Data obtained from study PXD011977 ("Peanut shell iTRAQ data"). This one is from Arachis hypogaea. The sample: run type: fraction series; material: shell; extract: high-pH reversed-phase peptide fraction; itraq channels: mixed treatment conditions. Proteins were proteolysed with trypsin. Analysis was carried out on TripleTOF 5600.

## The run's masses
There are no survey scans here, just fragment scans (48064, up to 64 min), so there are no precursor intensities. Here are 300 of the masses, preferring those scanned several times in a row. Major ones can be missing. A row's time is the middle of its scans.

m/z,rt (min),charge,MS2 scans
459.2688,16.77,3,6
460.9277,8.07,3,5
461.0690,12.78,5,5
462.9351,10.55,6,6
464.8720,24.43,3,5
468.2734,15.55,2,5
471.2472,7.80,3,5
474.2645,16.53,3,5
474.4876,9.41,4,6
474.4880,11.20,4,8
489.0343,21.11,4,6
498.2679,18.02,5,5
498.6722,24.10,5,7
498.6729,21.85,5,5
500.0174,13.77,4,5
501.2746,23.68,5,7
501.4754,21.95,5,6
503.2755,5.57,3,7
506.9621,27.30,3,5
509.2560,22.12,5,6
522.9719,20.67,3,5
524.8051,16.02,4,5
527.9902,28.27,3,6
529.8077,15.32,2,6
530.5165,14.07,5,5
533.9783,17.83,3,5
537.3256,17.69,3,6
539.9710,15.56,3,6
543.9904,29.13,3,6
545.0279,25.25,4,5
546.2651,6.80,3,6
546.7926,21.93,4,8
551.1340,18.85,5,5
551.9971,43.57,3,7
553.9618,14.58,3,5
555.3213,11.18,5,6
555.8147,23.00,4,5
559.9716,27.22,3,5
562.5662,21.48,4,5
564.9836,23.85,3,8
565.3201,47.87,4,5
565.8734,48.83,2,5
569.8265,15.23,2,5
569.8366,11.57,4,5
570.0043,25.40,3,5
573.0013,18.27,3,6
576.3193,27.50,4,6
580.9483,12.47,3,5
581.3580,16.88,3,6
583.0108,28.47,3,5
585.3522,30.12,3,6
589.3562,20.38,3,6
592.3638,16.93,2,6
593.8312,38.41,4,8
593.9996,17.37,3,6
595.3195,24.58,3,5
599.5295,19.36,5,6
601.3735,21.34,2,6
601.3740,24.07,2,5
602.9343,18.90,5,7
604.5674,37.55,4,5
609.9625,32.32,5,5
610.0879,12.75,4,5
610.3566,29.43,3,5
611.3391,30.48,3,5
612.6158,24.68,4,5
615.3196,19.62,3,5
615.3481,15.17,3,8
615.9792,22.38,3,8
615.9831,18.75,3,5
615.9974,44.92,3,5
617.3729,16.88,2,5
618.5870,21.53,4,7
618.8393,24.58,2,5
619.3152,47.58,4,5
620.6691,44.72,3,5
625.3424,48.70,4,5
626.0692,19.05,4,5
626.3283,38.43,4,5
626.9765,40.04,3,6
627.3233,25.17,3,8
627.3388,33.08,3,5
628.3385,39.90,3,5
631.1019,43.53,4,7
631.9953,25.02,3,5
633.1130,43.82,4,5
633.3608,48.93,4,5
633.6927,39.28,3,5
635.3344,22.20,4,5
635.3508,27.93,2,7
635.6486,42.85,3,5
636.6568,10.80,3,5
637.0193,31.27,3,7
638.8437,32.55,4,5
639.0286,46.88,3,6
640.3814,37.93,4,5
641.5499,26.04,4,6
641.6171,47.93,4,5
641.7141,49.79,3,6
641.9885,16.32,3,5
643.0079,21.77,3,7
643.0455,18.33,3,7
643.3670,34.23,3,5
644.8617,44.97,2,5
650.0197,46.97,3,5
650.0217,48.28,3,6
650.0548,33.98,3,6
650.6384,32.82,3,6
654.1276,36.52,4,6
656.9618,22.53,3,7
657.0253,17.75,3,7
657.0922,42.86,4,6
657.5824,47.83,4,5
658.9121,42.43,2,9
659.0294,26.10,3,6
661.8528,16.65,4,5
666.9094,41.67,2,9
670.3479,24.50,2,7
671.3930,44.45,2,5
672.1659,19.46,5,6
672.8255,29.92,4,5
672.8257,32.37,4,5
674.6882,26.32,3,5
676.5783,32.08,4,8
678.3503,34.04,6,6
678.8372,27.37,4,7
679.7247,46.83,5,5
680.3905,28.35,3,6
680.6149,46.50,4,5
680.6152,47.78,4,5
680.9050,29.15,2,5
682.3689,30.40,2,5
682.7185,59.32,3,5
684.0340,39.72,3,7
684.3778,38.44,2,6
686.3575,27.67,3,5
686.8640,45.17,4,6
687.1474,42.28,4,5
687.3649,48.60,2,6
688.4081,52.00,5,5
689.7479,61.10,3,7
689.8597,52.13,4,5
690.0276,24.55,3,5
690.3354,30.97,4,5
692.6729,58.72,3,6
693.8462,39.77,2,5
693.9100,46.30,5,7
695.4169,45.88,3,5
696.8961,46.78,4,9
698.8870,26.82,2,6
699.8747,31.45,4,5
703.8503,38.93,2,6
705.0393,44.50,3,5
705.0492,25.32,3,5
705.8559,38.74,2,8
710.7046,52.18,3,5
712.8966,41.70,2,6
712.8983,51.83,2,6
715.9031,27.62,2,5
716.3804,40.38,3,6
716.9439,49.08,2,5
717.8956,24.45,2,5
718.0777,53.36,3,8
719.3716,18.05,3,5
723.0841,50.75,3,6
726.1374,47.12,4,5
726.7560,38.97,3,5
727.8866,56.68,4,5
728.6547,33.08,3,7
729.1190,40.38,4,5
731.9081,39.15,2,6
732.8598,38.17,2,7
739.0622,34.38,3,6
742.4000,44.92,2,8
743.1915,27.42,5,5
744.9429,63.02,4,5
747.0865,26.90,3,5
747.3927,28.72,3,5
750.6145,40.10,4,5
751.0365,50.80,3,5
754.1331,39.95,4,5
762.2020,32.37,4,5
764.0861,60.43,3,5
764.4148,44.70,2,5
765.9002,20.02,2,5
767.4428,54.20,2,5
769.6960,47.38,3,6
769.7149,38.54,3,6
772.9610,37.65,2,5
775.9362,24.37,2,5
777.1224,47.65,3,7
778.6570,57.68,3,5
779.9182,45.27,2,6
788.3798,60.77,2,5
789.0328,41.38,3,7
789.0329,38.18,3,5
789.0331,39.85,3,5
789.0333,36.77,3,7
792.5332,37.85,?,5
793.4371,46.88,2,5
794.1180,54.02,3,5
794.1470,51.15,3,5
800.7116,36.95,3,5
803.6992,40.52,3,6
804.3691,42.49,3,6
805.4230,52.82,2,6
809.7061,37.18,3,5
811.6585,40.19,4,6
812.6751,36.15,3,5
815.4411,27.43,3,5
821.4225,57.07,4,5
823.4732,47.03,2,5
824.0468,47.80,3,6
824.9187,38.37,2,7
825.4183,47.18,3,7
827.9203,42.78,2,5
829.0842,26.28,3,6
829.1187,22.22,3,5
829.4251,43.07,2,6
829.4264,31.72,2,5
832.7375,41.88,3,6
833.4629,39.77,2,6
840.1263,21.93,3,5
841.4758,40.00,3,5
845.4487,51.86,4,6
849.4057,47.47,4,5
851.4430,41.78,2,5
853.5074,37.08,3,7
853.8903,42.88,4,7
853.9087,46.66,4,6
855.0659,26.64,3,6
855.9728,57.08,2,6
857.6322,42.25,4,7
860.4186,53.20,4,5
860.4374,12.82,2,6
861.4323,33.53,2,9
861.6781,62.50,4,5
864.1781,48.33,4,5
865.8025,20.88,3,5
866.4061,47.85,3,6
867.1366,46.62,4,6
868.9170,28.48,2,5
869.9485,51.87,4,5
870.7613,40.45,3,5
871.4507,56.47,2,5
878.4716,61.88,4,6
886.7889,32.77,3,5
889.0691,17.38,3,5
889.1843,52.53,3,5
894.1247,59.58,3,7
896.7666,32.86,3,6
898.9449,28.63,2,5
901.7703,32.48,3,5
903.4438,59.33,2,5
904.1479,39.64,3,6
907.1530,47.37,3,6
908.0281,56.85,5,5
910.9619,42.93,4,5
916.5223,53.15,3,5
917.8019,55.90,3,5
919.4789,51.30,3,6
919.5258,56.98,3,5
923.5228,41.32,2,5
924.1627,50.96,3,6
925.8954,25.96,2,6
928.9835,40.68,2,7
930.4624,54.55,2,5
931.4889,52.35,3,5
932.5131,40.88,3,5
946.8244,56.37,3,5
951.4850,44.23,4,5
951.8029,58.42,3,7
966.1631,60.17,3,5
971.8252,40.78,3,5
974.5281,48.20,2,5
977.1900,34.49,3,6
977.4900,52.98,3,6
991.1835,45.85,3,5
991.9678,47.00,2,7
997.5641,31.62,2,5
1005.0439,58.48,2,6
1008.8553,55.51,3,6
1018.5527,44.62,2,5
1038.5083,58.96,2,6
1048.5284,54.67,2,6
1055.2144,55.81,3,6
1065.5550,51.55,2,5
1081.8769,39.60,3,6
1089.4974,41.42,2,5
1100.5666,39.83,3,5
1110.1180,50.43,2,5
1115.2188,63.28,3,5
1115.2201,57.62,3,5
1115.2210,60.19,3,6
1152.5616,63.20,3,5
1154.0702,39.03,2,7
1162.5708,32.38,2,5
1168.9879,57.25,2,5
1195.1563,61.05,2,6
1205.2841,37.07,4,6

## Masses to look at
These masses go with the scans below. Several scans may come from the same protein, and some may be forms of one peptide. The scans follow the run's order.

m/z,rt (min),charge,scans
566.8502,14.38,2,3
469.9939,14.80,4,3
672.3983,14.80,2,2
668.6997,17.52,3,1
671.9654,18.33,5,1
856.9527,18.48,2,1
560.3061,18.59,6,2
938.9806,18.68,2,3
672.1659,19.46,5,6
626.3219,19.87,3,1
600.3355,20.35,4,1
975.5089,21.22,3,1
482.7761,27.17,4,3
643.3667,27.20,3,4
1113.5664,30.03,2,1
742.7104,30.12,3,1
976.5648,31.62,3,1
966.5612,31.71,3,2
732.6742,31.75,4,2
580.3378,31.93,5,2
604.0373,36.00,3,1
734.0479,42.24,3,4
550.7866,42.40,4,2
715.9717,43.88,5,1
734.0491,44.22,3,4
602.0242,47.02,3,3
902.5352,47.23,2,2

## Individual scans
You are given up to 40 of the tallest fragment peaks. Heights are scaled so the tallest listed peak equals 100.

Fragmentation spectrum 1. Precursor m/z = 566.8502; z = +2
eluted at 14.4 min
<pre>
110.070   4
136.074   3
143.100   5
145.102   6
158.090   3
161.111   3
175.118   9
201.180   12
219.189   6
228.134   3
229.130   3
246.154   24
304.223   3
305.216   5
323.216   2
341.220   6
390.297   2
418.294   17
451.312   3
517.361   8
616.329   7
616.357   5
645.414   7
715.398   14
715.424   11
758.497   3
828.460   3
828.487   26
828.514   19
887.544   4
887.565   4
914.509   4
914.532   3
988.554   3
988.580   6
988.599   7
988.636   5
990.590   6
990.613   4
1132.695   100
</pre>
Interpreted peaks: [(175.118, "y1 +R"), (246.154, "y2 +A"), (616.329, "y5 +QIE"), (715.398, "y6 +V"), (418.294, "b1 +[iTRAQ8plex]-I"), (517.361, "b2 +V"), (645.414, "b3 +Q"), (758.497, "b4 +I"), (887.544, "b5 +E"), (158.090, "y1-17"), (229.130, "y2-17"), (390.297, "a1"), (1132.695, "precursor")]
Proposed peptides:
* [iTRAQ8plex]-IVQIEAR	near certain

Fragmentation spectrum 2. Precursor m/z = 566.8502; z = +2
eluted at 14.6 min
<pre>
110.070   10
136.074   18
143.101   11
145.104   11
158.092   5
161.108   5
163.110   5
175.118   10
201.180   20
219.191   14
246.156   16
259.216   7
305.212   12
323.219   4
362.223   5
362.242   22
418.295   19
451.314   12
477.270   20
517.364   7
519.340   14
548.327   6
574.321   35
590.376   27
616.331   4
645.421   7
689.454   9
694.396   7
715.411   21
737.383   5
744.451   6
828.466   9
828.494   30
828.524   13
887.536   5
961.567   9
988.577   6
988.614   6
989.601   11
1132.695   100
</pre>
Same precursor as scan 1 and at about the same time. Shared peaks include that scan's b1, b2, b3, y1, y2 and y6.
Interpreted peaks: [(175.118, "y1 +R"), (246.156, "y2 +A"), (715.411, "y6"), (418.295, "b1 +[iTRAQ8plex]-I"), (517.364, "b2 +V"), (645.421, "b3 +Q"), (158.092, "y1-17"), (1132.695, "precursor"), (305.212, "cleaved tag")]
Proposed peptides:
* [iTRAQ8plex]-IVQIEAR	near certain

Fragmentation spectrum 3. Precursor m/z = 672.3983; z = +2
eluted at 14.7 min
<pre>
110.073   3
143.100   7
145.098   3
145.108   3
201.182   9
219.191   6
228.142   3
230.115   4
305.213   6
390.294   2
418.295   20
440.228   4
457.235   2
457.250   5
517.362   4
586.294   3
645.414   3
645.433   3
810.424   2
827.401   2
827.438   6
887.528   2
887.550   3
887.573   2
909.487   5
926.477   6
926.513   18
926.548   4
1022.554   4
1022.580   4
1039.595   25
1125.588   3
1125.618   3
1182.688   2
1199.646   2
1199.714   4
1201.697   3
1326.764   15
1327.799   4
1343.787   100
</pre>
Relative to scan 1, this peptide measures about 211.10 Da heavier. The peaks in common include scan 1's b1, b2, b3 and b5. Moved by the same mass: scan 1's y2 to 457.250 (y4 here), y5 to 827.438 (y7 here), y6 to 926.513 (y8 here).
Interpreted peaks: [(230.115, "y2 +PN"), (457.250, "y4 +AR"), (586.294, "y5 +E"), (827.438, "y7 +QI"), (926.513, "y8 +V"), (418.295, "b1 +[iTRAQ8plex]-I"), (517.362, "b2 +V"), (645.414, "b3 +Q"), (887.550, "b5 +IE"), (440.228, "y4-17"), (810.424, "y7-17"), (909.487, "y8-17"), (390.294, "a1"), (1343.787, "precursor"), (305.213, "cleaved tag")]
Proposed peptides:
* [iTRAQ8plex]-IVQIEARPN	near certain

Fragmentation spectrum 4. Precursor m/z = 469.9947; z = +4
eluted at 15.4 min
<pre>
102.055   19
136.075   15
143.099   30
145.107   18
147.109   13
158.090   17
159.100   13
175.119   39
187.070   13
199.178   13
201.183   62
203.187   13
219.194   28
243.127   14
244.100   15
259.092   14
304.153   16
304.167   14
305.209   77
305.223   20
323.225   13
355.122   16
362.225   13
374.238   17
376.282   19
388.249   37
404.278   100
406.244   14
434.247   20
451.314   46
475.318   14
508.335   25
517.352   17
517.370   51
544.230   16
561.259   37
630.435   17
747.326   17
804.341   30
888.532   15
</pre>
Interpreted peaks: [(175.119, "y1 +R"), (304.167, "y2 +E"), (561.259, "y4 +QE"), (747.326, "y6 +GE"), (804.341, "y7 +G"), (404.278, "b1 +[iTRAQ8plex]-V"), (517.370, "b2 +L"), (888.532, "b5 +LEE"), (158.090, "y1-17"), (544.230, "y4-17"), (376.282, "a1"), (102.055, "E immonium")]
Proposed peptides:
* [iTRAQ8plex]-VLLEENAGGEQEER	near certain

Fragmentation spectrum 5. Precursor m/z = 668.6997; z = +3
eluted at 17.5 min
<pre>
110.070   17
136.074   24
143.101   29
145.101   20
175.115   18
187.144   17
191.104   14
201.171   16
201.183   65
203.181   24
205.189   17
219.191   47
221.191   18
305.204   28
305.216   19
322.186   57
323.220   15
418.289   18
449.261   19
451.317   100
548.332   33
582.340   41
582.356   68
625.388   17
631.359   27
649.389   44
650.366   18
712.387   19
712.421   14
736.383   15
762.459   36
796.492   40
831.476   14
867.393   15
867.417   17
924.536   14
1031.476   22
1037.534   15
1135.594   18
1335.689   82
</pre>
Interpreted peaks: [(451.317, "y1 +K[iTRAQ8plex]"), (625.388, "y3 +SS"), (712.421, "y4 +S"), (736.383, "b5"), (867.417, "b6 +M"), (1037.534, "b8 +LG"), (305.216, "cleaved tag")]
Proposed peptides:
* [iTRAQ8plex]-DSGTAMLGVGVSSSK[iTRAQ8plex]	very likely

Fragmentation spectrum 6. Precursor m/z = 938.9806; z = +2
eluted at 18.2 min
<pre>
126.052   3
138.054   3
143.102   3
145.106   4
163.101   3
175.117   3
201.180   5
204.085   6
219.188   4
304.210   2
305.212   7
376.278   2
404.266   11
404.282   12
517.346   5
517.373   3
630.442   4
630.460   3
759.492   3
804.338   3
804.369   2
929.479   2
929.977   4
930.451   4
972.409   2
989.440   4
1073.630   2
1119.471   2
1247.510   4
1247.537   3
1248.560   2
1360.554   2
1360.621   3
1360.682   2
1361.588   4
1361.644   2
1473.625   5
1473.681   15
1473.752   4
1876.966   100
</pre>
The same neutral mass as scan 4, in a different charge state, but 3 min later. Shared peaks include scan 4's b1, b2, y1 and y7.
Interpreted peaks: [(175.117, "y1 +R"), (804.338, "y7"), (989.440, "y9 +NA"), (1247.510, "y11 +EE"), (1360.621, "y12 +L"), (1473.681, "y13 +L"), (404.282, "b1 +[iTRAQ8plex]-V"), (517.373, "b2 +L"), (630.442, "b3 +L"), (759.492, "b4 +E"), (1073.630, "b7 +ENA"), (972.409, "y9-17"), (929.977, "precursor-18^2"), (930.451, "precursor-17^2"), (1876.966, "precursor"), (305.212, "cleaved tag")]
Proposed peptides:
* [iTRAQ8plex]-VLLEENAGGEQEER	near certain

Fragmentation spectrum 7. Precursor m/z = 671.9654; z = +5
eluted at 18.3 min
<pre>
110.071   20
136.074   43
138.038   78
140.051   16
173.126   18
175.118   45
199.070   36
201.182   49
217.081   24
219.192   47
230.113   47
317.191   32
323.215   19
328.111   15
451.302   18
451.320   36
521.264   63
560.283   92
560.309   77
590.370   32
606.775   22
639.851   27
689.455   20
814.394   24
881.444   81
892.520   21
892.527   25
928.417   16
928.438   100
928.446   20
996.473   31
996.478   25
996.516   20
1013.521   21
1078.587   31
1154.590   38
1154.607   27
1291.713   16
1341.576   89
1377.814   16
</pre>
Interpreted peaks: [(451.320, "y1 +K[iTRAQ8plex]"), (892.527, "y5"), (814.394, "b5"), (928.446, "b6 +N"), (521.264, "b7^2 +I"), (1154.607, "b8 +L"), (110.071, "H immonium")]
Proposed peptides:
* [iTRAQ8plex]-HADADNILVIQQGQATVTVANGNNRK[iTRAQ8plex]	toss-up

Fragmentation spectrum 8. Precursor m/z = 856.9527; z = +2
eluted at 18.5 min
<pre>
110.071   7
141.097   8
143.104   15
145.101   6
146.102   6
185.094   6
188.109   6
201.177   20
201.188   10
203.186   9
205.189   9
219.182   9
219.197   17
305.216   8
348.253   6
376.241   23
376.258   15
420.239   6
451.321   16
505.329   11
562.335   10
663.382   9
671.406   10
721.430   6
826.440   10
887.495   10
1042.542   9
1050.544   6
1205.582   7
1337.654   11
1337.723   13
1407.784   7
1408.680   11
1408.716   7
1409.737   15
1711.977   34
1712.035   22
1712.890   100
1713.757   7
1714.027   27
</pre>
Interpreted peaks: [(451.321, "y1 +K[iTRAQ8plex]"), (671.406, "y3 +YG"), (887.495, "y5 +SE"), (1050.544, "y6 +Y"), (1337.654, "y8 +WT"), (562.335, "b2 +[iTRAQ8plex]-AW"), (663.382, "b3 +T"), (826.440, "b4 +Y"), (1205.582, "b7 +SEY"), (348.253, "a1"), (305.216, "cleaved tag")]
Proposed peptides:
* [iTRAQ8plex]-AWTYSEYGK[iTRAQ8plex]	near certain

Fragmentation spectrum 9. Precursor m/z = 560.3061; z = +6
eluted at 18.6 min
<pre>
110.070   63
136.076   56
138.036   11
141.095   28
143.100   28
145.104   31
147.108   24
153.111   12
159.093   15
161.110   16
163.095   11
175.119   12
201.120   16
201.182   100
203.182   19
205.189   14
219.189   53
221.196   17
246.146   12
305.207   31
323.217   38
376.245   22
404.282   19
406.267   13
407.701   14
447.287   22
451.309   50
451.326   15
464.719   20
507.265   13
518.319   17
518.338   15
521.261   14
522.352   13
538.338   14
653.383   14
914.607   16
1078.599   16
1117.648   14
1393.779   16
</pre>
Interpreted peaks: [(451.326, "y1 +K[iTRAQ8plex]"), (1078.599, "y7"), (407.701, "b5^2"), (464.719, "b6^2 +N"), (521.261, "b7^2 +I"), (110.070, "H immonium")]
Proposed peptides:
* [iTRAQ8plex]-HADADNILVIQQGQATVTVAN[Deamidated]GNNRK[iTRAQ8plex]	long shot
* [iTRAQ8plex]-HADADNILVIQQGQATVTVANGNN[Deamidated]RK[iTRAQ8plex]	long shot
* [iTRAQ8plex]-HADADNILVIQQGQATVTVANGN[Deamidated]NRK[iTRAQ8plex]	long shot

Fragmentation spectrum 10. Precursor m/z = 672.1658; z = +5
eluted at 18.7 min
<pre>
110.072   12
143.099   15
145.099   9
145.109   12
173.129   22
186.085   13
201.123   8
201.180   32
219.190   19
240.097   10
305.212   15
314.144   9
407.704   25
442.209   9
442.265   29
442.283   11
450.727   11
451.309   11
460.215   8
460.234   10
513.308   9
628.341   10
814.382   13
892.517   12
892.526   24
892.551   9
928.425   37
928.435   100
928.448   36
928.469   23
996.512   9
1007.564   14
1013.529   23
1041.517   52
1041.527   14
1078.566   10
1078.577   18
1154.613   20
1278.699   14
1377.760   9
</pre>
Interpreted peaks: [(892.526, "y5"), (1007.564, "y6 +N[Deamidated]"), (1078.577, "y7 +A"), (1278.699, "y9 +TV"), (1377.760, "y10 +V"), (442.265, "b1 +[iTRAQ8plex]-H"), (513.308, "b2 +A"), (628.341, "b3 +D"), (407.704, "b5^2 +AD"), (928.448, "b6 +N"), (1041.527, "b7 +I"), (1154.613, "b8 +L"), (1013.529, "a7"), (314.144, "int(QQG)"), (110.072, "H immonium"), (305.212, "cleaved tag")]
Proposed peptides:
* [iTRAQ8plex]-HADADNILVIQQGQATVTVAN[Deamidated]GNNRK[iTRAQ8plex]	very likely

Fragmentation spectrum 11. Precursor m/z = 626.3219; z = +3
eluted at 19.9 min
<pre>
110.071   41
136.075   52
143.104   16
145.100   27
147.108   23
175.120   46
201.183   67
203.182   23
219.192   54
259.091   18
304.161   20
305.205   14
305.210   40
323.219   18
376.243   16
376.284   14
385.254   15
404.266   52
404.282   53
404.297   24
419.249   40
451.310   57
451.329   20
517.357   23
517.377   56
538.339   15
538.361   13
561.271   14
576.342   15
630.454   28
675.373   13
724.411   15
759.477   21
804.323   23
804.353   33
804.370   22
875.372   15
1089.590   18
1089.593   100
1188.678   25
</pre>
The same neutral mass as scan 6, in a different charge state, but 2 min later. Recurring here: that scan's b1, b3, b4, y1 and y7.
Interpreted peaks: [(175.120, "y1 +R"), (304.161, "y2 +E"), (561.271, "y4 +QE"), (804.353, "y7 +GGE"), (875.372, "y8 +A"), (404.282, "b1 +[iTRAQ8plex]-V"), (517.357, "b2 +L"), (630.454, "b3 +L"), (759.477, "b4 +E"), (376.284, "a1")]
Proposed peptides:
* [iTRAQ8plex]-VLLEENAGGEQEER	near certain

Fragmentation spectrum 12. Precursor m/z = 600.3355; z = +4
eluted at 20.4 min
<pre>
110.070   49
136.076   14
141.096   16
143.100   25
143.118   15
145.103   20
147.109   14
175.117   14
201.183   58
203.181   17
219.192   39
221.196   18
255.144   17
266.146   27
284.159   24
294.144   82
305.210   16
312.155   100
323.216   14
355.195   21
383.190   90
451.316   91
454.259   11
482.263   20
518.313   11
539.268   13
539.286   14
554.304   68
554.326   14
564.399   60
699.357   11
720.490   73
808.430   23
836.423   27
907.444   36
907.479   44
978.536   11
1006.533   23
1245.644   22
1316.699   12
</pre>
Interpreted peaks: [(175.117, "y1 +R"), (554.304, "y5"), (836.423, "b5"), (907.479, "b6 +A"), (1006.533, "b7 +V"), (255.144, "y2-17"), (1245.644, "b10-18"), (1316.699, "b11-18"), (808.430, "a5"), (978.536, "a7"), (110.070, "H immonium"), (305.210, "cleaved tag")]
Proposed peptides:
* [iTRAQ8plex]-HEAGHAVVGTAVANLLPGQPR	very likely

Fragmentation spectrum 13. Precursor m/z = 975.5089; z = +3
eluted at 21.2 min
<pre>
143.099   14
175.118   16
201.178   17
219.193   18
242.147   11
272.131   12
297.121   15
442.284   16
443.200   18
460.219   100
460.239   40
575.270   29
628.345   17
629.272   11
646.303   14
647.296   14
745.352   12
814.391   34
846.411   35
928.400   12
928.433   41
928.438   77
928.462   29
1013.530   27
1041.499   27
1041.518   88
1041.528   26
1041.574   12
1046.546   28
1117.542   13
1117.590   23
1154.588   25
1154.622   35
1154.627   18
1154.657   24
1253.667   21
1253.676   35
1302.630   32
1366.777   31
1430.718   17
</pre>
Relative to scan 10, this peptide measures about 432.29 Da lighter. Recurring here: that scan's b3, b6, b7 and b8. Shifted by that mass: that scan's y7 to 646.303 (y6 here), y9 to 846.411 (y8 here).
Interpreted peaks: [(175.118, "y1 +R"), (460.219, "y4 +GNN"), (646.303, "y6 +AN[Deamidated]"), (745.352, "y7 +V"), (846.411, "y8 +T"), (1117.542, "y11 +ATV"), (1302.630, "y13 +GQ"), (1430.718, "y14 +Q"), (628.345, "b3 +[iTRAQ8plex]-HAD"), (814.391, "b5 +AD"), (928.438, "b6 +N"), (1041.528, "b7 +I"), (1154.622, "b8 +L"), (1253.676, "b9 +V"), (1366.777, "b10 +I"), (272.131, "y2-17"), (443.200, "y4-17"), (629.272, "y6-17"), (1013.530, "a7"), (242.147, "int(IQ)")]
Proposed peptides:
* [iTRAQ8plex]-HADADNILVIQQGQATVTVAN[Deamidated]GNNR	near certain

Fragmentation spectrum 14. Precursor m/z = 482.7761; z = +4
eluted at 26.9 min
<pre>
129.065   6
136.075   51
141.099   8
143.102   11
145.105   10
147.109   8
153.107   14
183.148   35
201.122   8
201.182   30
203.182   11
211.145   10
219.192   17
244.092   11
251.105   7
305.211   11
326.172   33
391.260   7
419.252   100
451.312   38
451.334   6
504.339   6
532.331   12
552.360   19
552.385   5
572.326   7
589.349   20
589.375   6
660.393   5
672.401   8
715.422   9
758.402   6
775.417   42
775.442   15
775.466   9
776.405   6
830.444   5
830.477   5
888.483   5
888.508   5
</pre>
Interpreted peaks: [(451.312, "y1 +K[iTRAQ8plex]"), (552.360, "y2 +T"), (715.422, "y3 +Y"), (830.444, "y4 +D"), (419.252, "b1 +[iTRAQ8plex]-N"), (532.331, "b2 +L"), (589.349, "b3 +G"), (660.393, "b4 +A"), (775.417, "b5 +D"), (888.508, "b6 +L"), (572.326, "b3-17"), (758.402, "b5-17"), (391.260, "a1"), (504.339, "a2"), (129.065, "int(GA)"), (244.092, "int(GAD)"), (136.075, "Y immonium"), (305.211, "cleaved tag")]
Proposed peptides:
* [iTRAQ8plex]-NLGADLPIDYTK[iTRAQ8plex]	near certain

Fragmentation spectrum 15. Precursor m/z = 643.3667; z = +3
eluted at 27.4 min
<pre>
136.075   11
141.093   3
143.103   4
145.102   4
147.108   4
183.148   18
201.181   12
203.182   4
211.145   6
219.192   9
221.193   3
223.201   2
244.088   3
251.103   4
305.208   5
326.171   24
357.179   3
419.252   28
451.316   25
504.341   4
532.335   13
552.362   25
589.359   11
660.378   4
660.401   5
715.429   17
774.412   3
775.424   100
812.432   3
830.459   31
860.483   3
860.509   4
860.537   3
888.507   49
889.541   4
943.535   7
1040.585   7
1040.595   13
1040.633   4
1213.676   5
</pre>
The same neutral mass as scan 14, at another charge. The peaks in common include that scan's b3, b4, b5, b6, y1, y2, y3 and y4.
Interpreted peaks: [(451.316, "y1 +K[iTRAQ8plex]"), (552.362, "y2 +T"), (715.429, "y3 +Y"), (830.459, "y4 +D"), (943.535, "y5 +I"), (1040.595, "y6 +P"), (419.252, "b1 +[iTRAQ8plex]-N"), (532.335, "b2 +L"), (589.359, "b3 +G"), (660.401, "b4 +A"), (775.424, "b5 +D"), (888.507, "b6 +L"), (1213.676, "b9 +PID"), (812.432, "y4-18"), (504.341, "a2"), (860.509, "a6"), (183.148, "int(LP-28)"), (211.145, "int(LP)"), (326.171, "int(DLP)"), (357.179, "int(LGAD)"), (136.075, "Y immonium")]
Proposed peptides:
* [iTRAQ8plex]-NLGADLPIDYTK[iTRAQ8plex]	near certain

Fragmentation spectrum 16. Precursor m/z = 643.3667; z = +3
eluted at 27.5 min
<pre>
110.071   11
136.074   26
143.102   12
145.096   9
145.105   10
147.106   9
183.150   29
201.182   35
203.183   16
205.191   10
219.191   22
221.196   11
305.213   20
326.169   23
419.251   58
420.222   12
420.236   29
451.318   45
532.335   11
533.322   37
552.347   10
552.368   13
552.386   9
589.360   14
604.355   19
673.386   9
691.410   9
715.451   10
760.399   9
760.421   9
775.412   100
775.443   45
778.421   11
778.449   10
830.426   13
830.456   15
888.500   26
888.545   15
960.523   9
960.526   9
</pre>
The same precursor as scan 15 and at about the same time. Shared peaks include scan 15's b1, b2, b3, b5, b6, y1, y2 and y4.
Interpreted peaks: [(451.318, "y1 +K[iTRAQ8plex]"), (552.368, "y2 +T"), (830.456, "y4 +DY"), (419.251, "b1 +[iTRAQ8plex]-N"), (532.335, "b2 +L"), (589.360, "b3 +G"), (775.412, "b5 +AD"), (888.500, "b6 +L"), (326.169, "int(DLP)"), (136.074, "Y immonium"), (305.213, "cleaved tag")]
Proposed peptides:
* [iTRAQ8plex]-NLGADLPIDYTK[iTRAQ8plex]	near certain

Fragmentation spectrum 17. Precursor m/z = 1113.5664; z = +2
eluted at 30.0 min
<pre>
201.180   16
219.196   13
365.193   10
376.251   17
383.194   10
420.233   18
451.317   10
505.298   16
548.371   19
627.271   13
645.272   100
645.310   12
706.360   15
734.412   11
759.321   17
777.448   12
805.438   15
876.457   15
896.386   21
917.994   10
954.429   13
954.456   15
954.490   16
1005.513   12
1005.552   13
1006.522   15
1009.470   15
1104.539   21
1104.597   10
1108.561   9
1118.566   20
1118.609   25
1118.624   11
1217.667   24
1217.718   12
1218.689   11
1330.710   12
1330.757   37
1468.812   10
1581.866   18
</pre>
Interpreted peaks: [(645.272, "y6"), (759.321, "y7 +N"), (896.386, "y8 +H"), (1009.470, "y9 +I"), (376.251, "b1 +[iTRAQ8plex]-A"), (505.298, "b2 +E"), (706.360, "b4 +SN"), (805.438, "b5 +V"), (876.457, "b6 +A"), (1005.513, "b7 +E"), (1118.609, "b8 +L"), (1217.667, "b9 +V"), (1330.757, "b10 +I"), (734.412, "b11^2 +H"), (1581.866, "b12 +N"), (917.994, "b15^2 +PGV"), (627.271, "y6-18"), (777.448, "a5"), (1104.539, "precursor-18^2"), (365.193, "int(IHN)"), (383.194, "int(PGVE)"), (1006.522, "b7 M+1")]
Proposed peptides:
* [iTRAQ8plex]-AESNVAELVIHNPGVEED	near certain

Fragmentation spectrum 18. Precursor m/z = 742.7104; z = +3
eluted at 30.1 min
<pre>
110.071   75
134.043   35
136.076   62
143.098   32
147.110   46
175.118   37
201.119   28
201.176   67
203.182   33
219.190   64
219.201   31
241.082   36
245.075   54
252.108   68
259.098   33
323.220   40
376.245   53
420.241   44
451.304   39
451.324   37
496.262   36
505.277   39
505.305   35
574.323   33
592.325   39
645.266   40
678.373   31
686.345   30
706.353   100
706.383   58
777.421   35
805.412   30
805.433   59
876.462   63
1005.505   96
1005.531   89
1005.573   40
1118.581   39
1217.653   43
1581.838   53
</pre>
The same neutral mass as scan 17, at another charge and at about the same time. Shared peaks include scan 17's b1, b4, b5, b6, b7, b9, b12 and y6.
Interpreted peaks: [(134.043, "y1 +D"), (645.266, "y6"), (376.245, "b1 +[iTRAQ8plex]-A"), (592.325, "b3 +ES"), (706.353, "b4 +N"), (805.433, "b5 +V"), (876.462, "b6 +A"), (1005.505, "b7 +E"), (1118.581, "b8 +L"), (1217.653, "b9 +V"), (1581.838, "b12 +IHN"), (245.075, "y2-18"), (252.108, "int(HN)"), (110.071, "H immonium")]
Proposed peptides:
* [iTRAQ8plex]-AESNVAELVIHNPGVEED	near certain

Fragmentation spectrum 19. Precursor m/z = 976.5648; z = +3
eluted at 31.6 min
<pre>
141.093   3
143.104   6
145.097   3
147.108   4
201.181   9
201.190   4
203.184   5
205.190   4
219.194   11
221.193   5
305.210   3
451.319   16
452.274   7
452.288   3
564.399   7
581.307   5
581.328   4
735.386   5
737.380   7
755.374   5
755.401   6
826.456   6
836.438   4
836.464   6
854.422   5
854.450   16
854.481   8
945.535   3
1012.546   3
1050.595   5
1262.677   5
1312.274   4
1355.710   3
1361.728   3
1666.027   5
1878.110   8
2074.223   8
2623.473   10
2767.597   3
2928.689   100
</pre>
Interpreted peaks: [(451.319, "y1 +K[iTRAQ8plex]"), (564.399, "y2 +I"), (1666.027, "y9"), (1878.110, "y11 +PD"), (2074.223, "y13 +PV"), (452.274, "b1 +[iTRAQ8plex]-F"), (581.328, "b2 +E"), (755.401, "b4 +SS"), (854.450, "b5 +V"), (1050.595, "b7 +PV"), (1262.677, "b9 +PD"), (1361.728, "b10 +V"), (1012.546, "b13^2 +K[iTRAQ8plex]DD"), (737.380, "b4-18"), (836.438, "b5-18")]
Proposed peptides:
* [iTRAQ8plex]-FESSVPVPDVK[iTRAQ8plex]DDQVLIK[iTRAQ8plex]	near certain

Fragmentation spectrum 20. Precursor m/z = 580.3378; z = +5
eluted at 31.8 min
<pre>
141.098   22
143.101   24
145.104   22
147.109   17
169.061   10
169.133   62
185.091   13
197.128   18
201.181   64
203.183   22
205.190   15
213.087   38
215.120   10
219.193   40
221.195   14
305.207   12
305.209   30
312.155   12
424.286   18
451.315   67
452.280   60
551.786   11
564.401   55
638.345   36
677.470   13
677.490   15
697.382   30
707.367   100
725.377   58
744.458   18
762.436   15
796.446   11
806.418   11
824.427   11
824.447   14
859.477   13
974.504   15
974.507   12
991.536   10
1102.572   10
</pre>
Interpreted peaks: [(451.315, "y1 +K[iTRAQ8plex]"), (564.401, "y2 +I"), (677.490, "y3 +L"), (452.280, "b1 +[iTRAQ8plex]-F"), (638.345, "b3 +EG"), (725.377, "b4 +S"), (824.447, "b5 +V"), (707.367, "b4-18"), (424.286, "a1"), (697.382, "a4"), (796.446, "a5"), (169.133, "int(VP-28)"), (185.091, "int(PD-28)"), (197.128, "int(VP)"), (213.087, "int(PD)"), (312.155, "int(VPD)"), (744.458, "int(PDVK[iTRAQ8plex])"), (859.477, "int(PDVK[iTRAQ8plex]D)"), (974.507, "int(PDVK[iTRAQ8plex]DD)")]
Proposed peptides:
* [iTRAQ8plex]-FEGSVPVPDVK[iTRAQ8plex]DDQVLIK[iTRAQ8plex]	very likely

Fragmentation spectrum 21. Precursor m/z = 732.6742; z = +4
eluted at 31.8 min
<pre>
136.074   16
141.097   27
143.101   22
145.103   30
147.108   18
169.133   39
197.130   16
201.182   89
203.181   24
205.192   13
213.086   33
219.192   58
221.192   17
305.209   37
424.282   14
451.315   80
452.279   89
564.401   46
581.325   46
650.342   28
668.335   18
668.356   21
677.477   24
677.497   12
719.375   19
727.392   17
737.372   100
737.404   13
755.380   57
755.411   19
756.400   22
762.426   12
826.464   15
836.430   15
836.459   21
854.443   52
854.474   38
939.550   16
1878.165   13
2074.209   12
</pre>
Same neutral mass as scan 19, in a different charge state and at about the same time. Shared peaks include scan 19's b1, b2, b5, y1, y2 and y13.
Interpreted peaks: [(451.315, "y1 +K[iTRAQ8plex]"), (564.401, "y2 +I"), (677.477, "y3 +L"), (939.550, "y11^2"), (2074.209, "y13 +PV"), (452.279, "b1 +[iTRAQ8plex]-F"), (581.325, "b2 +E"), (668.356, "b3 +S"), (755.380, "b4 +S"), (854.443, "b5 +V"), (650.342, "b3-18"), (737.372, "b4-18"), (836.459, "b5-18"), (424.282, "a1"), (727.392, "a4"), (213.086, "int(PD)"), (762.426, "int(DVK[iTRAQ8plex]D)"), (305.209, "cleaved tag")]
Proposed peptides:
* [iTRAQ8plex]-FESSVPVPDVK[iTRAQ8plex]DDQVLIK[iTRAQ8plex]	near certain

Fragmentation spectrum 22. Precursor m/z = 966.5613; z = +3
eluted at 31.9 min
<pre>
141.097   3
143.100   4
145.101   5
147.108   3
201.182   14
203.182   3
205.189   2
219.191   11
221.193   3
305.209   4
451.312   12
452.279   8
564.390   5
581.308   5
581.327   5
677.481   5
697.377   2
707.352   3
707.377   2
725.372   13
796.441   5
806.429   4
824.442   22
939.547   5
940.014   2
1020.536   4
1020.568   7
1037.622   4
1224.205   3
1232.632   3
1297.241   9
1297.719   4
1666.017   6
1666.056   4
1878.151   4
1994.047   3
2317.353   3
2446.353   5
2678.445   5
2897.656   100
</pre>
Same neutral mass as scan 20, at another charge and at about the same time. Shared peaks include that scan's b1, b4, b5, y1, y2 and y3.
Interpreted peaks: [(451.312, "y1 +K[iTRAQ8plex]"), (564.390, "y2 +I"), (677.481, "y3 +L"), (1666.017, "y9"), (1878.151, "y11 +PD"), (939.547, "y11^2"), (1037.622, "y13^2 +PV"), (2317.353, "y16 +GSV"), (2446.353, "y17 +E"), (452.279, "b1 +[iTRAQ8plex]-F"), (581.327, "b2 +E"), (725.372, "b4 +GS"), (824.442, "b5 +V"), (1020.568, "b7 +PV"), (1232.632, "b9 +PD"), (940.014, "b12^2 +VK[iTRAQ8plex]D"), (1994.047, "b13 +D"), (1224.205, "b17^2"), (707.377, "b4-18"), (806.429, "b5-18"), (697.377, "a4"), (796.441, "a5"), (2897.656, "precursor"), (305.209, "cleaved tag")]
Proposed peptides:
* [iTRAQ8plex]-FEGSVPVPDVK[iTRAQ8plex]DDQVLIK[iTRAQ8plex]	near certain

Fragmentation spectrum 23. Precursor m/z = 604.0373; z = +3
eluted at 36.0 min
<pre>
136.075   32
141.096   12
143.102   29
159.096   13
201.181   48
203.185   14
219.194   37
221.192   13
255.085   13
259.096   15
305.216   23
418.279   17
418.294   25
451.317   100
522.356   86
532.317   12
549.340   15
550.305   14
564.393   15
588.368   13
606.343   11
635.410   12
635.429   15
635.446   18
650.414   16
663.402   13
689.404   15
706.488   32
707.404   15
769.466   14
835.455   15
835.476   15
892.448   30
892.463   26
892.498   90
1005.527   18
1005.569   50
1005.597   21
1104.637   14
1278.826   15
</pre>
Interpreted peaks: [(451.317, "y1 +K[iTRAQ8plex]"), (522.356, "y2 +A"), (635.446, "y3 +L"), (706.488, "y4 +A"), (418.294, "b1 +[iTRAQ8plex]-L"), (549.340, "b2 +M"), (707.404, "b4 +GT"), (835.455, "b6 +AG"), (892.498, "b7 +G"), (1005.569, "b8 +L"), (1104.637, "b9 +V"), (689.404, "b4-18")]
Proposed peptides:
* [iTRAQ8plex]-LMGTAGGLVALAK[iTRAQ8plex]	near certain

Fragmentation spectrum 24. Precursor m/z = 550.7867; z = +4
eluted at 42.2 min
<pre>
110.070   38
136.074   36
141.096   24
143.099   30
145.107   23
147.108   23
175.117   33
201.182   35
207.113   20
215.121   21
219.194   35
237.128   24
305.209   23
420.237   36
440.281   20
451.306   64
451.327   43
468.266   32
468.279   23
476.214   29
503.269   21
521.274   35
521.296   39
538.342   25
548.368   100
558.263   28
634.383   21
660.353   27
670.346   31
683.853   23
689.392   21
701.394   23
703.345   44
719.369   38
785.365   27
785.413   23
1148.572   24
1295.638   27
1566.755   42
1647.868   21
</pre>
Interpreted peaks: [(175.117, "y1 +R"), (1148.572, "y9"), (1295.638, "y10 +F"), (683.853, "y11^2 +A"), (719.369, "y12^2 +A"), (1566.755, "y13 +E"), (420.237, "b1 +[iTRAQ8plex]-N[Deamidated]"), (521.296, "b2 +T"), (634.383, "b3 +L"), (503.269, "b2-18"), (305.209, "cleaved tag")]
Proposed peptides:
* [iTRAQ8plex]-N[Deamidated]TLEAAFNAEFNEIRR	near certain

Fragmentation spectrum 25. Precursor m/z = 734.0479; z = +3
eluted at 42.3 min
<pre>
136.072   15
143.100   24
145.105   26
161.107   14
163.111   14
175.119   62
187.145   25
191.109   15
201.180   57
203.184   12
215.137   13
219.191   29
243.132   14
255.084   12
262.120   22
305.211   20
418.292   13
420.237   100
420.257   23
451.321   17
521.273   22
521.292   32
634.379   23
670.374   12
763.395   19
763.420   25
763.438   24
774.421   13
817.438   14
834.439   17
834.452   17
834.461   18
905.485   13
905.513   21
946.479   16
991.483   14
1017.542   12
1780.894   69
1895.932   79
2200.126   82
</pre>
Same neutral mass as scan 24, at another charge and at about the same time. Recurring here: scan 24's b1, b2, b3 and y1.
Interpreted peaks: [(175.119, "y1 +R"), (834.461, "y6"), (1780.894, "y15"), (420.237, "b1 +[iTRAQ8plex]-N[Deamidated]"), (521.292, "b2 +T"), (634.379, "b3 +L"), (763.420, "b4 +E"), (834.452, "b5 +A"), (905.485, "b6 +A"), (670.374, "y5-17"), (946.479, "y7-17"), (817.438, "b5-17"), (2200.126, "precursor"), (305.211, "cleaved tag")]
Proposed peptides:
* [iTRAQ8plex]-N[Deamidated]TLEAAFNAEFNEIRR	near certain

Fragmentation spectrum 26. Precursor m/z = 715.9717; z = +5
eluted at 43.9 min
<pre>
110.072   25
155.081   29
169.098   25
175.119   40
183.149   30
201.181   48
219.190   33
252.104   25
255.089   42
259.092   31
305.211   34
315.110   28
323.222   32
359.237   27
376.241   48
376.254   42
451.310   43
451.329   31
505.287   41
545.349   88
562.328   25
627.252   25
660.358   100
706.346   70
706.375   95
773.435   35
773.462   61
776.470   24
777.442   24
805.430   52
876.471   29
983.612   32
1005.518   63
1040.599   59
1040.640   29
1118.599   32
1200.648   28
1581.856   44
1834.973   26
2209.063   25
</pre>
Compared with scan 17, the neutral mass is about 1349.70 Da heavier. Recurring here: that scan's b1, b2, b4, b5, b6, b7, b8 and b12.
Interpreted peaks: [(175.119, "y1 +R"), (359.237, "y3 +AL"), (545.349, "y5 +SV"), (660.358, "y6 +D"), (773.462, "y7 +I"), (1040.599, "y10 +GPL"), (1200.648, "y11 +C[Carbamidomethyl]"), (376.254, "b1 +[iTRAQ8plex]-A"), (505.287, "b2 +E"), (706.375, "b4 +SN"), (805.430, "b5 +V"), (876.471, "b6 +A"), (1005.518, "b7 +E"), (1118.599, "b8 +L"), (1581.856, "b12"), (1834.973, "b15 +PGV"), (777.442, "a5"), (155.081, "int(PG)"), (169.098, "int(PA)"), (259.092, "int(EE)"), (315.110, "int(C[Carbamidomethyl]GP)"), (110.072, "H immonium"), (305.211, "cleaved tag")]
Proposed peptides:
* [iTRAQ8plex]-AESNVAELVIHNPGVEEDPAC[Carbamidomethyl]GPLIDSVALR	near certain

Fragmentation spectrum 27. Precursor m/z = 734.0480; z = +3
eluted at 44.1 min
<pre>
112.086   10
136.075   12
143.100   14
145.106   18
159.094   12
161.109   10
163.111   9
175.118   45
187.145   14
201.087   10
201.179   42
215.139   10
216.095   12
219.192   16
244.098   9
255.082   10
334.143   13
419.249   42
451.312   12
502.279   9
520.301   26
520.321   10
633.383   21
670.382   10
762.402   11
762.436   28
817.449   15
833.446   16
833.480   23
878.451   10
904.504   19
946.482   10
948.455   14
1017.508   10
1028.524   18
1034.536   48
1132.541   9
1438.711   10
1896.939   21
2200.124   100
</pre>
Interpreted peaks: [(175.118, "y1 +R"), (1034.536, "y8"), (1438.711, "y12"), (419.249, "b1 +[iTRAQ8plex]-N"), (520.301, "b2 +T"), (633.383, "b3 +L"), (762.436, "b4 +E"), (833.480, "b5 +A"), (904.504, "b6 +A"), (946.482, "y7-17"), (1017.508, "y8-17"), (1132.541, "y9-17"), (2200.124, "precursor"), (112.086, "R-17 immonium")]
Proposed peptides:
* [iTRAQ8plex]-NTLEAAFN[Deamidated]AEFNEIRR	near certain

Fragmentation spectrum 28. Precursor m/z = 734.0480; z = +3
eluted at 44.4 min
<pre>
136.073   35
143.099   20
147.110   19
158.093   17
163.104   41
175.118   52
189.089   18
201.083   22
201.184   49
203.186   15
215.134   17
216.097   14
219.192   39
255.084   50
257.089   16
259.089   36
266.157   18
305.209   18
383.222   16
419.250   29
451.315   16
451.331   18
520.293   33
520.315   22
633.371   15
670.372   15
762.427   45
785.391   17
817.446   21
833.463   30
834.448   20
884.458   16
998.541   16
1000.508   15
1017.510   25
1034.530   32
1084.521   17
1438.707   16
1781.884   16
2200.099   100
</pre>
Same precursor as scan 27 and at about the same time. Recurring here: that scan's b1, b2, b4, b5, y1, y8 and y12.
Interpreted peaks: [(175.118, "y1 +R"), (834.448, "y6"), (1034.530, "y8 +AE"), (1438.707, "y12"), (1781.884, "y15 +TLE"), (419.250, "b1 +[iTRAQ8plex]-N"), (520.293, "b2 +T"), (762.427, "b4 +LE"), (833.463, "b5 +A"), (158.093, "y1-17"), (670.372, "y5-17"), (817.446, "y6-17"), (1017.510, "y8-17"), (305.209, "cleaved tag")]
Proposed peptides:
* [iTRAQ8plex]-NTLEAAFN[Deamidated]AEFNEIRR	likely
* [iTRAQ8plex]-NTLEAAFNAEFNEIRR at M+1	long shot

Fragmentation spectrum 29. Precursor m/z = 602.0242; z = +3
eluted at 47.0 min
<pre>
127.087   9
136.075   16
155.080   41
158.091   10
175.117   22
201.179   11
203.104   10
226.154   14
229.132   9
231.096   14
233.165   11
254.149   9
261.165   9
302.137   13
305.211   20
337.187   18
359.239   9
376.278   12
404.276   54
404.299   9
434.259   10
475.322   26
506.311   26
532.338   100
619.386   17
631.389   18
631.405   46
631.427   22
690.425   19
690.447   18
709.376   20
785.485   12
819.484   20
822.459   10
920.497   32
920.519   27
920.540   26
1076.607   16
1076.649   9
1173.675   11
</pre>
Interpreted peaks: [(175.117, "y1 +R"), (359.239, "y3 +LA"), (506.311, "y4 +F"), (619.386, "y5 +L"), (690.425, "y6 +A"), (819.484, "y7 +E"), (920.519, "y8 +T"), (1076.607, "y10 +GV"), (1173.675, "y11 +P"), (404.276, "b1 +[iTRAQ8plex]-V"), (475.322, "b2 +A"), (532.338, "b3 +G"), (631.405, "b4 +V"), (785.485, "b6 +PG"), (158.091, "y1-17"), (229.132, "y2-17"), (127.087, "int(PG-28)"), (155.080, "int(PG)"), (203.104, "int(TE-28)"), (231.096, "int(TE)"), (254.149, "int(GVP)"), (302.137, "int(TEA)"), (305.211, "cleaved tag")]
Proposed peptides:
* [iTRAQ8plex]-VAGVPGVTEALFLAR	near certain

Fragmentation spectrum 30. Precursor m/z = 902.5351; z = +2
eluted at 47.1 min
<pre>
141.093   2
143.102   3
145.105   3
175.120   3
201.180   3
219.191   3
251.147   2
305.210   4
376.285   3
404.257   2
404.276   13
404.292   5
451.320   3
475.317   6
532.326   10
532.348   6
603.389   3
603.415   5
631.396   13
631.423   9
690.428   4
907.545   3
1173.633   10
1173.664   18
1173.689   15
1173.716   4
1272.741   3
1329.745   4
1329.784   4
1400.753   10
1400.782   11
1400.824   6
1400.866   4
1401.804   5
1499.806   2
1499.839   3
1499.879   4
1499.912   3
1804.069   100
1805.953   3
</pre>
The same neutral mass as scan 29, in a different charge state and at about the same time. Shared peaks include that scan's b1, b2, b3, b4, y1, y6 and y11.
Interpreted peaks: [(175.120, "y1 +R"), (690.428, "y6"), (1173.664, "y11"), (1272.741, "y12 +V"), (1329.745, "y13 +G"), (1400.782, "y14 +A"), (404.276, "b1 +[iTRAQ8plex]-V"), (475.317, "b2 +A"), (532.348, "b3 +G"), (631.396, "b4 +V"), (376.285, "a1"), (603.415, "a4"), (1804.069, "precursor"), (305.210, "cleaved tag")]
Proposed peptides:
* [iTRAQ8plex]-VAGVPGVTEALFLAR	very likely

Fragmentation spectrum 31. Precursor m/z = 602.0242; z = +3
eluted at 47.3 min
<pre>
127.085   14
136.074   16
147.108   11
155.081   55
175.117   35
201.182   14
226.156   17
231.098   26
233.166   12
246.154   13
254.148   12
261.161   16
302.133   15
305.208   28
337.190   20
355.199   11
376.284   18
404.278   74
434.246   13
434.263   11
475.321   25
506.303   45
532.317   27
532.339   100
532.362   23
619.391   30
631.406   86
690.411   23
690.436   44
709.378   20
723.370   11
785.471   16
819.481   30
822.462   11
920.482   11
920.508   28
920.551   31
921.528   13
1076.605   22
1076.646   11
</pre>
Same precursor as scan 29 and at about the same time. The peaks in common include scan 29's b6, y1, y4, y5, y6, y7, y8 and y10.
Interpreted peaks: [(175.117, "y1 +R"), (246.154, "y2 +A"), (506.303, "y4 +FL"), (619.391, "y5 +L"), (690.436, "y6 +A"), (819.481, "y7 +E"), (920.508, "y8 +T"), (1076.605, "y10 +GV"), (404.278, "b1 +[iTRAQ8plex]-V"), (475.321, "b2 +A"), (532.339, "b3 +G"), (631.406, "b4 +V"), (785.471, "b6 +PG"), (376.284, "a1"), (127.085, "int(PG-28)"), (155.081, "int(PG)"), (231.098, "int(TE)"), (254.148, "int(GVP)"), (302.133, "int(TEA)"), (355.199, "int(PGVT)")]
Proposed peptides:
* [iTRAQ8plex]-VAGVPGVTEALFLAR	near certain

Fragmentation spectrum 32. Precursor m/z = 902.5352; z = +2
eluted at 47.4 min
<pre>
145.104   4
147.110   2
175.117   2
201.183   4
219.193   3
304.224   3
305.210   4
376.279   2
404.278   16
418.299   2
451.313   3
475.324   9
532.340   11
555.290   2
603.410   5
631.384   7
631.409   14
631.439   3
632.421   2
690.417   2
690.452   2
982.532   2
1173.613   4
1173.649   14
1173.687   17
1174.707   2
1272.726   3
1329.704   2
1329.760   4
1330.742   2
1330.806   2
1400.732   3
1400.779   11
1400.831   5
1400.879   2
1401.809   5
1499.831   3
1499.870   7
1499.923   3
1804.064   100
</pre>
Same precursor as scan 30 and at about the same time. Recurring here: scan 30's b3, b4, y1, y6, y11, y12, y13 and y14.
Interpreted peaks: [(175.117, "y1 +R"), (690.417, "y6"), (1173.649, "y11"), (1272.726, "y12 +V"), (1329.760, "y13 +G"), (1400.779, "y14 +A"), (404.278, "b1 +[iTRAQ8plex]-V"), (475.324, "b2 +A"), (532.340, "b3 +G"), (631.409, "b4 +V"), (376.279, "a1"), (603.410, "a4"), (1804.064, "precursor"), (305.210, "cleaved tag")]
Proposed peptides:
* [iTRAQ8plex]-VAGVPGVTEALFLAR	very likely

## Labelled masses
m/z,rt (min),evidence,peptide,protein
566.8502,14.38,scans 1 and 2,[iTRAQ8plex]-IVQIEAR,"Allergen Ara h 1, clone P17 (P43237)"
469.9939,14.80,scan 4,[iTRAQ8plex]-VLLEENAGGEQEER,"Allergen Ara h 1, clone P17 (P43237)"
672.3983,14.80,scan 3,[iTRAQ8plex]-IVQIEARPN,"Allergen Ara h 1, clone P17 (P43237)"
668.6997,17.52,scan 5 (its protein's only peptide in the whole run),[iTRAQ8plex]-DSGTAMLGVGVSSSK[iTRAQ8plex],Uncharacterized protein (A0A445EWS6) (rests on one peptide)
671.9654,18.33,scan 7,[iTRAQ8plex]-HADADNILVIQQGQATVTVANGNNRK[iTRAQ8plex] (uncertain),"Allergen Ara h 1, clone P17 (P43237), if the peptide is right"
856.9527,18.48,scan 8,[iTRAQ8plex]-AWTYSEYGK[iTRAQ8plex],a variant or close relative of Enoyl reductase (ER) domain-containing protein (A0A444YTE4)
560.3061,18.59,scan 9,[iTRAQ8plex]-HADADNILVIQQGQATVTVAN[Deamidated]GNNRK[iTRAQ8plex] (only a guess),"Allergen Ara h 1, clone P17 (P43237), if the peptide is right"
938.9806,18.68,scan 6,[iTRAQ8plex]-VLLEENAGGEQEER,"Allergen Ara h 1, clone P17 (P43237)"
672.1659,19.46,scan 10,[iTRAQ8plex]-HADADNILVIQQGQATVTVAN[Deamidated]GNNRK[iTRAQ8plex],"Allergen Ara h 1, clone P17 (P43237)"
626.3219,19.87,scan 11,[iTRAQ8plex]-VLLEENAGGEQEER,"Allergen Ara h 1, clone P17 (P43237)"
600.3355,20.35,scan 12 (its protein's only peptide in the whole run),[iTRAQ8plex]-HEAGHAVVGTAVANLLPGQPR,AAA+ ATPase domain-containing protein (A0A445C7Y3) (rests on one peptide)
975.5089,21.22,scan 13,[iTRAQ8plex]-HADADNILVIQQGQATVTVAN[Deamidated]GNNR,"Allergen Ara h 1, clone P17 (P43237)"
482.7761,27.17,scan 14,[iTRAQ8plex]-NLGADLPIDYTK[iTRAQ8plex],Enoyl reductase (ER) domain-containing protein (A0A444YTE4)
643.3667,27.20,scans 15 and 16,[iTRAQ8plex]-NLGADLPIDYTK[iTRAQ8plex],Enoyl reductase (ER) domain-containing protein (A0A444YTE4)
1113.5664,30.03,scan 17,[iTRAQ8plex]-AESNVAELVIHNPGVEED,DUF642 domain-containing protein (A0A445CVZ8)
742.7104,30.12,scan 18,[iTRAQ8plex]-AESNVAELVIHNPGVEED,DUF642 domain-containing protein (A0A445CVZ8)
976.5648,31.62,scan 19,[iTRAQ8plex]-FESSVPVPDVK[iTRAQ8plex]DDQVLIK[iTRAQ8plex],a variant or close relative of Enoyl reductase (ER) domain-containing protein (A0A444YTE4)
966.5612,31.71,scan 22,[iTRAQ8plex]-FEGSVPVPDVK[iTRAQ8plex]DDQVLIK[iTRAQ8plex],Enoyl reductase (ER) domain-containing protein (A0A444YTE4)
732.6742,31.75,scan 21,[iTRAQ8plex]-FESSVPVPDVK[iTRAQ8plex]DDQVLIK[iTRAQ8plex],a variant or close relative of Enoyl reductase (ER) domain-containing protein (A0A444YTE4)
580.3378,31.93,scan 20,[iTRAQ8plex]-FEGSVPVPDVK[iTRAQ8plex]DDQVLIK[iTRAQ8plex],Enoyl reductase (ER) domain-containing protein (A0A444YTE4)
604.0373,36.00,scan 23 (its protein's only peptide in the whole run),[iTRAQ8plex]-LMGTAGGLVALAK[iTRAQ8plex],Nop domain-containing protein (A0A444XYP2) (rests on one peptide)
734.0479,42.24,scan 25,[iTRAQ8plex]-N[Deamidated]TLEAAFNAEFNEIRR,"Allergen Ara h 1, clone P17 (P43237)"
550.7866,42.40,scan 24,[iTRAQ8plex]-N[Deamidated]TLEAAFNAEFNEIRR,"Allergen Ara h 1, clone P17 (P43237)"
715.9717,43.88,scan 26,[iTRAQ8plex]-AESNVAELVIHNPGVEEDPAC[Carbamidomethyl]GPLIDSVALR,DUF642 domain-containing protein (A0A445CVZ8)
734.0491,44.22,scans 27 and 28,[iTRAQ8plex]-NTLEAAFN[Deamidated]AEFNEIRR,"Allergen Ara h 1, clone P17 (P43237)"
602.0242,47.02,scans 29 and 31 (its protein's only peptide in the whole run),[iTRAQ8plex]-VAGVPGVTEALFLAR,C2H2-type domain-containing protein (A0A445CVW7) (rests on one peptide)
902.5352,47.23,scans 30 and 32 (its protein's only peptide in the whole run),[iTRAQ8plex]-VAGVPGVTEALFLAR,C2H2-type domain-containing protein (A0A445CVW7) (rests on one peptide)

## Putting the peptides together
- Scans 1, 2, 3, 4, 6, 10, 11, 13, 24, 25 and 27: 6 peptides of Allergen Ara h 1, clone P17 (P43237). These scans cover residues 208-216, 223-248 and 313-342 of its 614 residues. Scans 7, 9 and 28 may belong here too.
- Scans 8, 14, 15, 16, 19, 20, 21 and 22: 4 peptides of Enoyl reductase (ER) domain-containing protein (Ahy_B06g085054, A0A444YTE4) or of its close relatives.
- Scans 17, 18 and 26: 2 peptides of DUF642 domain-containing protein (Ahy_A06g030368, A0A445CVZ8). These scans cover residues 152-182 of its 366 residues.